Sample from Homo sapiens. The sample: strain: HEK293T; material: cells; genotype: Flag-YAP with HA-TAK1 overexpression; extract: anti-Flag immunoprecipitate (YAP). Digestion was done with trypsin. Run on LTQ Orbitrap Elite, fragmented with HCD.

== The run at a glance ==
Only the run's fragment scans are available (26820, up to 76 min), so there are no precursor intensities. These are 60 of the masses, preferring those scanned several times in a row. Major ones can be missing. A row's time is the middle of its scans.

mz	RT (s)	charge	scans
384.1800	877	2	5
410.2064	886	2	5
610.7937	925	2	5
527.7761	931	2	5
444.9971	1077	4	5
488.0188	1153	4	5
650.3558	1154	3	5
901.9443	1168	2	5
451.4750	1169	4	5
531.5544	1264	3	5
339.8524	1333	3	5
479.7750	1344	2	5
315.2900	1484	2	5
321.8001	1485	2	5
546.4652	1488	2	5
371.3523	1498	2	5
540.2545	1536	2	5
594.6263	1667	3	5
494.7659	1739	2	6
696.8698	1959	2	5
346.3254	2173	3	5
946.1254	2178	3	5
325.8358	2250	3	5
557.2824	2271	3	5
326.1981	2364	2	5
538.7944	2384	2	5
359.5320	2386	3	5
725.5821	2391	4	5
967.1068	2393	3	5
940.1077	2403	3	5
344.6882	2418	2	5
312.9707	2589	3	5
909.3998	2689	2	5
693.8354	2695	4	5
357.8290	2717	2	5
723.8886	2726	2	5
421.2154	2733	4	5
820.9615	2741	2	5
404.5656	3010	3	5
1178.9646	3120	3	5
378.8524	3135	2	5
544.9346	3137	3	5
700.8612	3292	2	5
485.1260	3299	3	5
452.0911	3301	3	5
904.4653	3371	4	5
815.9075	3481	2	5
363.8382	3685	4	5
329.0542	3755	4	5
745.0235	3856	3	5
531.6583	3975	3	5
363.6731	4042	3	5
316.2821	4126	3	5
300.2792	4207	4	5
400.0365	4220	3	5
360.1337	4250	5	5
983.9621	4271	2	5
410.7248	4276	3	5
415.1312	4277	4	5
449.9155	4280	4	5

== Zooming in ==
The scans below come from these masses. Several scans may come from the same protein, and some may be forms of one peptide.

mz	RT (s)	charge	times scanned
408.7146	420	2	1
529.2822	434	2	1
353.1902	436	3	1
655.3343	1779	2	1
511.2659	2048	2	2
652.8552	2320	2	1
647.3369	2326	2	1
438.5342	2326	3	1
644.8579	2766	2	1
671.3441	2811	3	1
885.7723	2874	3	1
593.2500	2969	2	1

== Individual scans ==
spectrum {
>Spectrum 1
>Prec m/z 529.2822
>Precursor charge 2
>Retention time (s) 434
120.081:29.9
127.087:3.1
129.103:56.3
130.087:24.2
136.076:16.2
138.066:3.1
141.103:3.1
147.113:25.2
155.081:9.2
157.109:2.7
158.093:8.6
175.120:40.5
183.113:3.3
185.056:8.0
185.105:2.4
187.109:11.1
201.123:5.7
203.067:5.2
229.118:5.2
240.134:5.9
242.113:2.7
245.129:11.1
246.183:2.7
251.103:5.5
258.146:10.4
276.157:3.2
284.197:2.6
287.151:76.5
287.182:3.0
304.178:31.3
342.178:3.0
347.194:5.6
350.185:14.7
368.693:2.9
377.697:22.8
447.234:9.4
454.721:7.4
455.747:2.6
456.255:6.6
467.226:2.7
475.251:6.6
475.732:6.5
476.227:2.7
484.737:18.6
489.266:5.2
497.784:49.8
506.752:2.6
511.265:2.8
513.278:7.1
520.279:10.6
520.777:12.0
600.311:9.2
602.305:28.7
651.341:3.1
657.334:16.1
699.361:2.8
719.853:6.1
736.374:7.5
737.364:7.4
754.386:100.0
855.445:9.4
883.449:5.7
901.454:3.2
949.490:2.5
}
Putative IDs: {"FRPGSGPPSR": 0.99}
Ions assigned: F immonium (120.081), internal PG-CO (127.087), internal PG (155.081), y1-H2O (157.109), y1-NH3 (158.093), y1 (175.120), internal PGS (242.113), b2-NH3 (287.151), b2 (304.178), y3-NH3 (342.178), b7++ (350.185), y8-H2O++ (368.693), y8++ (377.697), y9-NH3++ (447.234), y9++ (455.747), y4 (456.255), y5 (513.278), parent-H2O++ (520.279), parent-H2O++ 13C (520.777), y6 (600.311), b6 (602.305), y7 (657.334), b7 (699.361), y8-H2O (736.374), y8-NH3 (737.364), y8 (754.386), a9 (855.445), b9 (883.449)

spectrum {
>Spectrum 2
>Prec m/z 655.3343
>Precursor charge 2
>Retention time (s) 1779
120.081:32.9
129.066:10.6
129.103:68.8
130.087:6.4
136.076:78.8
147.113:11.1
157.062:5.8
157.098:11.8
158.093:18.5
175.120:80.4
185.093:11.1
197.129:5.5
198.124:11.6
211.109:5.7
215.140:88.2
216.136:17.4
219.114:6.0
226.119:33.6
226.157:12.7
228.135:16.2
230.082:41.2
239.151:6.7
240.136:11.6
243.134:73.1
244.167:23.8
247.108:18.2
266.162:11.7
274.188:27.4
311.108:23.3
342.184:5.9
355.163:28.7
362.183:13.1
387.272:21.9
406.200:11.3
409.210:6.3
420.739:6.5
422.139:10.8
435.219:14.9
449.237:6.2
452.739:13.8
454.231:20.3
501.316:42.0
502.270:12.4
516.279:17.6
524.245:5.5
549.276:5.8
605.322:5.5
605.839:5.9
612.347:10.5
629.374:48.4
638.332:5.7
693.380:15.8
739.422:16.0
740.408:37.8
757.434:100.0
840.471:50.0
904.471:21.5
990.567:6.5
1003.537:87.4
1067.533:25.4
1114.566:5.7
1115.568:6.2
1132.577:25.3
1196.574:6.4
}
Putative IDs: {"IEYM(+15.99)QQNLVR": 0.99}
Ions assigned: Y immonium (136.076), y1-NH3 (158.093), y1 (175.120), a2 (215.140), internal NL (228.135), b2 (243.134), y2 (274.188), internal YM(+15.99) (311.108), y3 (387.272), b3 (406.200), y7-CH4SO++ (420.739), y7++ (452.739), y4 (501.316), y5-NH3 (612.347), y5 (629.374), y6-NH3 (740.408), y6 (757.434), y7-CH4SO (840.471), y7 (904.471), y8-CH4SO (1003.537), y8 (1067.533), y9-CH4SO (1132.577), y9 (1196.574)

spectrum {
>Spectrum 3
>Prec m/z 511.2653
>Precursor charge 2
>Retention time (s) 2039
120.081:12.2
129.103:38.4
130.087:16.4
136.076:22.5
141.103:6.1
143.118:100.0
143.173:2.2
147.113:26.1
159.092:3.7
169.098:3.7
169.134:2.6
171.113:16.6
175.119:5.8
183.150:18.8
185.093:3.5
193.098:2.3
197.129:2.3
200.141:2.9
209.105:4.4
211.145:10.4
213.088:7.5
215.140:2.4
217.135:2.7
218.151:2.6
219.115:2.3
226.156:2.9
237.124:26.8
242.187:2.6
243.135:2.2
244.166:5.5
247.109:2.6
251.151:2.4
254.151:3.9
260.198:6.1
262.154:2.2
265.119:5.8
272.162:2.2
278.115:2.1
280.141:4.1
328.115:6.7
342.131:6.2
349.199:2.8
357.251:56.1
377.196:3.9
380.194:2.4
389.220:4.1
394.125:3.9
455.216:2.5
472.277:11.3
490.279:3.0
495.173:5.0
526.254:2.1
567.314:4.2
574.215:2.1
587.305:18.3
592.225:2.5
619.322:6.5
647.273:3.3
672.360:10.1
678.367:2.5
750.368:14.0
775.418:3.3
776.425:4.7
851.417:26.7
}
Putative IDs: {"GITYDDPIK": 0.99}
Ions assigned: y1-H2O (129.103), y1-NH3 (130.087), Y immonium (136.076), a2 (143.118), y1 (147.113), b2 (171.113), internal PI-CO (183.150), internal DP-CO (185.093), internal IT-H2O (197.129), internal PI (211.145), internal DP (213.088), internal IT (215.140), internal TY-CO (237.124), y2-H2O (242.187), a3 (244.166), internal TY-H2O (247.109), b3-H2O (254.151), y2 (260.198), internal TY (265.119), b3 (272.162), internal DDP (328.115), y3 (357.251), internal YDD (394.125), y4 (472.277), internal TYDD (495.173), y5 (587.305), b6-H2O (647.273), y6 (750.368), y7 (851.417)

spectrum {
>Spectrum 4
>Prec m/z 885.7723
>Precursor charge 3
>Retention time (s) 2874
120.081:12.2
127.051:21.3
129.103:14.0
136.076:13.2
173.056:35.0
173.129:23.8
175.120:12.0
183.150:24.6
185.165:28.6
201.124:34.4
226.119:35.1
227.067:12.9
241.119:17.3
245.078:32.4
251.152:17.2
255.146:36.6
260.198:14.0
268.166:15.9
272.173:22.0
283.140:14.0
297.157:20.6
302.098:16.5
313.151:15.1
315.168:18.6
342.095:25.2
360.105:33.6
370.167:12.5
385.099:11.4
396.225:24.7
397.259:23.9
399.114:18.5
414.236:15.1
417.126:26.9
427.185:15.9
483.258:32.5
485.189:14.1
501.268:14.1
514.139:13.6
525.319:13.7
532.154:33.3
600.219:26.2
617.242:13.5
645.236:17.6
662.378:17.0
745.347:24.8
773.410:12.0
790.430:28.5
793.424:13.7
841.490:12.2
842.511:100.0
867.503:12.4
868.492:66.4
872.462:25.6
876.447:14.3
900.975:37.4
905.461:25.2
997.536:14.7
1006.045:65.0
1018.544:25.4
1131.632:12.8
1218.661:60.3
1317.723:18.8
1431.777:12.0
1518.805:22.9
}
Putative IDs: {"GDEDDIPLGPQSNVSLLDQHQHLK": 0.99}
Ions assigned: y1-H2O (129.103), b2 (173.056), y2 (260.198), internal PLG (268.166), internal GPQ (283.140), b3 (302.098), internal PQS (313.151), internal DED-H2O (342.095), internal DED (360.105), internal LGPQ (396.225), y3 (397.259), b4-H2O (399.114), internal NVSL (414.236), b4 (417.126), y8-NH3++ (501.268), b5-H2O (514.139), y4 (525.319), b5 (532.154), a6 (617.242), b6 (645.236), y5 (662.378), y6-NH3 (773.410), y6 (790.430), y15++ (872.462), y16++ (900.975), y7 (905.461), y18-NH3++ (997.536), y18++ (1006.045), y8 (1018.544), y9 (1131.632), y10 (1218.661), y11 (1317.723), y12 (1431.777), y13 (1518.805)

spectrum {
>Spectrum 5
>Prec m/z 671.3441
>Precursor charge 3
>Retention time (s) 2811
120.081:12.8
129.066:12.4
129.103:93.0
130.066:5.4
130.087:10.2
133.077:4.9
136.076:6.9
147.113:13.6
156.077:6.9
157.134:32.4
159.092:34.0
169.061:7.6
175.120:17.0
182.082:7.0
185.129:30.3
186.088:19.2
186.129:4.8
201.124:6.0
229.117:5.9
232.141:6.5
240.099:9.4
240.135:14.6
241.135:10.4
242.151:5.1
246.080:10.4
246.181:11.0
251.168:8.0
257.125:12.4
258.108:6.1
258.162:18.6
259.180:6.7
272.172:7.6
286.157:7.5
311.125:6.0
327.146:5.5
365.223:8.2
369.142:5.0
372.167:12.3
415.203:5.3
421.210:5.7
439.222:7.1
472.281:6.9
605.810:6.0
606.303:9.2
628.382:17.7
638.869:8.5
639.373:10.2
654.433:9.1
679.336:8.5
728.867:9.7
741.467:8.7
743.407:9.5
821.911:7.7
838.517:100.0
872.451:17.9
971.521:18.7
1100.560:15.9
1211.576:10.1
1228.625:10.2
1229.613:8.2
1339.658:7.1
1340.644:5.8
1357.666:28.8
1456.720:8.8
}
Putative IDs: {"LAGQWVEQEVEDRPEVK": 0.99}
Ions assigned: y1-H2O (129.103), y1-NH3 (130.087), y1 (147.113), a2 (157.134), W immonium (159.092), b2 (185.129), b3 (242.151), y2 (246.181), internal AGQ (257.125), internal GQW (372.167), y4 (472.281), y10-H2O++ (605.810), y10-NH3++ (606.303), y5 (628.382), y11++ (679.336), y12++ (728.867), y6 (743.407), y13++ (821.911), y7 (872.451), y8 (971.521), y9 (1100.560), y10 (1228.625), y11-H2O (1339.658), y11-NH3 (1340.644), y11 (1357.666)

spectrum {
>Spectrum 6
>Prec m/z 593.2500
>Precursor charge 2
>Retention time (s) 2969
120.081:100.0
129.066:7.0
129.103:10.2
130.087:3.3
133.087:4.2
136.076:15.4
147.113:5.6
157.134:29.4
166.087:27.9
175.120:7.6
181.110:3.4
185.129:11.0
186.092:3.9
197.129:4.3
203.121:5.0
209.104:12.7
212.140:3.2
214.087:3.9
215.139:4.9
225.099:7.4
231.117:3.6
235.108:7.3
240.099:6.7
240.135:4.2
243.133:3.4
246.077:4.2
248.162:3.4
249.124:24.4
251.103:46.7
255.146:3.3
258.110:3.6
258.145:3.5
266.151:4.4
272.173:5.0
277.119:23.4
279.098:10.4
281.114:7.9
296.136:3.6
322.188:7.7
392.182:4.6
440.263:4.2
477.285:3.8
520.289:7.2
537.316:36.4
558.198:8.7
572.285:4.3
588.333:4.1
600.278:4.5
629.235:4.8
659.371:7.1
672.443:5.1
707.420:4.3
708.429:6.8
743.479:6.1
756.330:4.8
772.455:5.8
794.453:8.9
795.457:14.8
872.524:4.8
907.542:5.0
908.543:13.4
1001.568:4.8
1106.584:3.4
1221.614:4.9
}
Putative IDs: {"DYLAHSSMDF": 0.60}
Ions assigned: F immonium (120.081), Y immonium (136.076), y1 (166.087), a2 (251.103), b2 (279.098), y2 (281.114), internal AHS (296.136), internal LAH (322.188), b3 (392.182), a5 (572.285), b5 (600.278), b7-H2O (756.330)

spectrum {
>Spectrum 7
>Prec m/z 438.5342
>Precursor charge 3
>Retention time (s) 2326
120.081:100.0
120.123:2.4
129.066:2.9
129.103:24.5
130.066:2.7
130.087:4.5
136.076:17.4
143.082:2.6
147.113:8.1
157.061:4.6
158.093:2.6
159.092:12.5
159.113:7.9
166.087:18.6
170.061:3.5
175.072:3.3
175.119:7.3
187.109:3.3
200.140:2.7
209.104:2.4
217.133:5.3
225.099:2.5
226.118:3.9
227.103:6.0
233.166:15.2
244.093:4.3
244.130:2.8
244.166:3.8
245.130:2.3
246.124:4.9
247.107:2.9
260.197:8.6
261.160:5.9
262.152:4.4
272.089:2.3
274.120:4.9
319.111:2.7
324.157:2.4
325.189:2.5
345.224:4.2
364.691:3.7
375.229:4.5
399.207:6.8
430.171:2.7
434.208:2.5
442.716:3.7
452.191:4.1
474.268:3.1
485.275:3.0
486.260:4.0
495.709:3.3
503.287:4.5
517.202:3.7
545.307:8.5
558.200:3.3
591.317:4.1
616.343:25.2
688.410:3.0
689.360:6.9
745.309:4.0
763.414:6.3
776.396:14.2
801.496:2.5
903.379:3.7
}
Putative IDs: {"KDYLAHSSMDF": 0.90}
Ions assigned: F immonium (120.081), Y immonium (136.076), y1 (166.087), b2-H2O (226.118), b2-NH3 (227.103), b2 (244.130), b6++ (364.691), b7-H2O++ (399.207), b8-H2O++ (442.716), b5 (591.317)
Probably mixed in: LFAAELGR [z=2] - y1 (175.119), b2 (261.160), y3 (345.224), y4 (474.268), y5 (545.307), y6 (616.343), y7 (763.414)

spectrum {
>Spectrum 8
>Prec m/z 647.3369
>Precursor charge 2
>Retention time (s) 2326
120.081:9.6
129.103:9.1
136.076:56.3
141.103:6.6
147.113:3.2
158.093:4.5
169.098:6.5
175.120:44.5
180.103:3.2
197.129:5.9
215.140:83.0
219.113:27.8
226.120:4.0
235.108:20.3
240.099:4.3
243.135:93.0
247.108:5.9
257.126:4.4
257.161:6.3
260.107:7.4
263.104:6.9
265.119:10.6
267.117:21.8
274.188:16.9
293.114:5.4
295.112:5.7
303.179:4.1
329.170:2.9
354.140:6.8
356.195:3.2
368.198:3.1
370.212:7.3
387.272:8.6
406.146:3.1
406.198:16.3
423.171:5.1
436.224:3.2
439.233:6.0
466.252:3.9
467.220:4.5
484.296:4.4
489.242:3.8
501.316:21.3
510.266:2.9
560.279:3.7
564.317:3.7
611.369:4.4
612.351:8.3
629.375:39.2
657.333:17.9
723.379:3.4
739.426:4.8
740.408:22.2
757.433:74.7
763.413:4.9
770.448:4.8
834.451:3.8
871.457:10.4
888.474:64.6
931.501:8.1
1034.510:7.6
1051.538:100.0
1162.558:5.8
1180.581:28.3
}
Relative to scan 2, this peptide measures about 15.99 Da lighter. The peaks in common include that scan's b2, b3, y1, y2, y3, y4, y5 and y6. Shifted by that mass: scan 2's y7 to 888.474, y8 to 1051.538, y9 to 1180.581.
Putative IDs: {"IEYMQQNLVR": 0.99}
Ions assigned: Y immonium (136.076), y1-NH3 (158.093), y1 (175.120), a2 (215.140), b2 (243.135), internal QQ (257.126), y2-NH3 (257.161), internal MQ (260.107), internal EY-CO (265.119), internal YM-CO (267.117), y2 (274.188), internal EY (293.114), internal YM (295.112), internal QNL (356.195), y3 (387.272), b3 (406.198), internal YMQ (423.171), y7-NH3++ (436.224), y4 (501.316), y5-NH3 (612.351), y5 (629.375), y6-NH3 (740.408), y6 (757.433), y7 (888.474), y8-NH3 (1034.510), y8 (1051.538), y9 (1180.581)

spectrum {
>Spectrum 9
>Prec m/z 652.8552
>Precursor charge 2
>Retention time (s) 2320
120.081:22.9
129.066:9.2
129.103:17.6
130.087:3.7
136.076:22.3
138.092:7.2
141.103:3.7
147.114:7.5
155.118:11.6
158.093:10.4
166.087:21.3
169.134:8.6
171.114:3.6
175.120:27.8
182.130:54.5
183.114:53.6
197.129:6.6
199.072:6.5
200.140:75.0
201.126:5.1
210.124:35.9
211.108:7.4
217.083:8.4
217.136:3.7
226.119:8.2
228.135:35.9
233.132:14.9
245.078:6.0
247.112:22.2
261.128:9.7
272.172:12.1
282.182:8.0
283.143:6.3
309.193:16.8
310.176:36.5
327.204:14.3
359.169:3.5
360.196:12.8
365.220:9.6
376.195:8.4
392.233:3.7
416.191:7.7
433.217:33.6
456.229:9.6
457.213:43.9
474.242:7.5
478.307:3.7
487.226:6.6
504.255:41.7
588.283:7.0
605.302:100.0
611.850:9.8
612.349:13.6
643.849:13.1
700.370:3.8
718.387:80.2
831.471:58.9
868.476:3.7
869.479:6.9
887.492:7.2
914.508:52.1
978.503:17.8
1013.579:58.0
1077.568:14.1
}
Putative IDs: {"QVVM(+15.99)LLTAGSGGR": 0.99}
Ions assigned: internal AG (129.066), y1-NH3 (158.093), y1 (175.120), a2 (200.140), b2-H2O (210.124), b2-NH3 (211.108), b2 (228.135), internal M(+15.99)L-CO (233.132), internal VM(+15.99) (247.112), internal M(+15.99)L (261.128), b3-H2O (309.193), b3-NH3 (310.176), b3 (327.204), y4-NH3 (359.169), internal VM(+15.99)L (360.196), y4 (376.195), y5-NH3 (416.191), y5 (433.217), b4-H2O (456.229), b4-NH3 (457.213), b4 (474.242), y6-NH3 (487.226), y6 (504.255), y7 (605.302), parent-H2O++ (643.849), y8-H2O (700.370), y8 (718.387), y9 (831.471), y10-CH4SO (914.508), y10 (978.503), y11-CH4SO (1013.579), y11 (1077.568)

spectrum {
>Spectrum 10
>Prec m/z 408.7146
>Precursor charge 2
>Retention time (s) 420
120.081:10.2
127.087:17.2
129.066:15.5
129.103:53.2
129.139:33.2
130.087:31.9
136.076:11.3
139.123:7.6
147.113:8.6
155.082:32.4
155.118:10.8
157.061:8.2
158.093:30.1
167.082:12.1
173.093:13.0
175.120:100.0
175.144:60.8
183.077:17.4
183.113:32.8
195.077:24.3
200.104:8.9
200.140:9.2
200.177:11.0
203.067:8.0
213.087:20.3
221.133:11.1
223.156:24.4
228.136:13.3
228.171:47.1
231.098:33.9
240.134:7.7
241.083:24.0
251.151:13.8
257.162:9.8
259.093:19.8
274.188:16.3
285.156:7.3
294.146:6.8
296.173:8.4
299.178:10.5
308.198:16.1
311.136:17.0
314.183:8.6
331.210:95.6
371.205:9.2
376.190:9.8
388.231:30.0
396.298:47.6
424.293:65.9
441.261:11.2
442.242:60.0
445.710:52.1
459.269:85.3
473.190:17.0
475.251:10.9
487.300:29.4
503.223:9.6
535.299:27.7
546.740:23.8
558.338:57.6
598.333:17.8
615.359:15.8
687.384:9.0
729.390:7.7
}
Putative IDs: {"EEVQGVR": 0.99}
Ions assigned: y1-NH3 (158.093), y1 (175.120), a2 (231.098), b2-H2O (241.083), y2-NH3 (257.162), b2 (259.093), y2 (274.188), internal VQG (285.156), y3-NH3 (314.183), y3 (331.210), y4-H2O (441.261), y4-NH3 (442.242), y4 (459.269), y5 (558.338), y6 (687.384)

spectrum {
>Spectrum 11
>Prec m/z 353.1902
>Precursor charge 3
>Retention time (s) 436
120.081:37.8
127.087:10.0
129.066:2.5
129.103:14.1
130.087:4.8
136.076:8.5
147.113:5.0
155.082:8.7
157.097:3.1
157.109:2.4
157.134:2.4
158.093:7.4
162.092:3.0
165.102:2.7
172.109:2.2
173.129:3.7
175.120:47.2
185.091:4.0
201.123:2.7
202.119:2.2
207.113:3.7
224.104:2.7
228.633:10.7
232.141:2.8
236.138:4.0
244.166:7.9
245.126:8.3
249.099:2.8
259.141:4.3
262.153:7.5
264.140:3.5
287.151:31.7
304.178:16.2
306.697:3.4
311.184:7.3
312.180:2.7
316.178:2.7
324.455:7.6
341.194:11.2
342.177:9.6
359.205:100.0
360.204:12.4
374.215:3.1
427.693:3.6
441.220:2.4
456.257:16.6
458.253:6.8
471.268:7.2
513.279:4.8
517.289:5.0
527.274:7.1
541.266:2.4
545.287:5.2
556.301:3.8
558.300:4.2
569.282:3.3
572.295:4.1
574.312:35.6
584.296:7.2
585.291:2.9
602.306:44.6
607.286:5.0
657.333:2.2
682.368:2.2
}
The same neutral mass as scan 1, in a different charge state and at about the same time. The peaks in common include scan 1's b2, b6, y1, y4, y5 and y7.
Putative IDs: {"FRPGSGPPSR": 0.99}
Ions assigned: F immonium (120.081), internal PG-CO (127.087), internal PG (155.082), internal PS-CO (157.097), y1-H2O (157.109), y1-NH3 (158.093), y1 (175.120), internal PS (185.091), y4++ (228.633), y2-NH3 (245.126), y2 (262.153), b5-H2O++ (264.140), b2-NH3 (287.151), b2 (304.178), internal RPG (311.184), y3-H2O (341.194), y3-NH3 (342.177), y3 (359.205), y4 (456.257), b4 (458.253), y5 (513.279), a5 (517.289), b5-H2O (527.274), b5 (545.287), a6 (574.312), b6-H2O (584.296), b6 (602.306), y7 (657.333)

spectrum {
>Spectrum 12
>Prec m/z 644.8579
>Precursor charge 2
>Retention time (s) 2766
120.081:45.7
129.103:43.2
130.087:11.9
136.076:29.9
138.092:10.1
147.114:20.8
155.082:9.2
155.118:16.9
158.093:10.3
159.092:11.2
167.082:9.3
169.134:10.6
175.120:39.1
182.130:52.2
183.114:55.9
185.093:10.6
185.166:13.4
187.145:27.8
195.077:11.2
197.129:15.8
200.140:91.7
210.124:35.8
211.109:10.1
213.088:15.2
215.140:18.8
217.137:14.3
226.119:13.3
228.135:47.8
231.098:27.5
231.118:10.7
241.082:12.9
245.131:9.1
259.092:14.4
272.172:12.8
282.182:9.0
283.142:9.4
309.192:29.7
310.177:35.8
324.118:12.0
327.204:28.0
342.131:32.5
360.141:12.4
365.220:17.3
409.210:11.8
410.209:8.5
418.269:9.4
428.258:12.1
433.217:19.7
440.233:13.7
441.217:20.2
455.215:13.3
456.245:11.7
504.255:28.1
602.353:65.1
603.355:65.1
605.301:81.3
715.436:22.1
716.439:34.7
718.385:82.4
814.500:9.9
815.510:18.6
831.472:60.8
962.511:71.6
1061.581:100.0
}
Against scan 9, this peptide measures about 15.99 Da lighter. Shared peaks include that scan's b2, b3, y1, y5, y6, y7, y8 and y9. Shifted by that mass: scan 9's y10 to 962.511, y11 to 1061.581.
Putative IDs: {"QVVMLLTAGSGGR": 0.99}
Ions assigned: y1-NH3 (158.093), y1 (175.120), internal LT-CO (187.145), internal LT-H2O (197.129), a2 (200.140), b2-H2O (210.124), b2-NH3 (211.109), internal LT (215.140), internal ML-CO (217.137), b2 (228.135), internal VM (231.118), internal ML (245.131), b3-H2O (309.192), b3-NH3 (310.177), b3 (327.204), y5 (433.217), b4-H2O (440.233), b4-NH3 (441.217), y6 (504.255), y7 (605.301), y8 (718.385), y9 (831.472), y10 (962.511), y11 (1061.581)

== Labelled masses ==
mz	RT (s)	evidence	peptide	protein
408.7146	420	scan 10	EEVQGVR	DHX33
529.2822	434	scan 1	FRPGSGPPSR	DHX33
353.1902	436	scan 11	FRPGSGPPSR	DHX33
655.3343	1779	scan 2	IEYM(+15.99)QQNLVR	ZNHIT6
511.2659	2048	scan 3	GITYDDPIK	DDX41
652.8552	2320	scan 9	QVVM(+15.99)LLTAGSGGR	DHX33
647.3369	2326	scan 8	IEYMQQNLVR	ZNHIT6
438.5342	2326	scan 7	KDYLAHSSMDF	DDX41
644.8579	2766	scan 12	QVVMLLTAGSGGR	DHX33
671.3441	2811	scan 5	LAGQWVEQEVEDRPEVK	ZNHIT6
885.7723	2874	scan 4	GDEDDIPLGPQSNVSLLDQHQHLK	DDX41
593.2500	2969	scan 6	DYLAHSSMDF (uncertain)	DDX41, if the peptide is right

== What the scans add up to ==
- Scans 1, 9, 10, 11 and 12: 3 peptides of ATP-dependent RNA helicase DHX33 (DHX33, Q9H6R0). These scans cover residues 13-22, 31-43 and 543-549 of its 707 residues.
- Scans 2, 5 and 8: 2 peptides of Box C/D snoRNA protein 1 (ZNHIT6, Q9NWK9). These scans cover residues 92-108 and 407-416 of its 470 residues.
- Scans 3, 4 and 7: 3 peptides of Probable ATP-dependent RNA helicase DDX41 (DDX41, Q9UJV9). These scans cover residues 72-95, 135-143 and 612-622 of its 622 residues. Scan 6 may belong here too.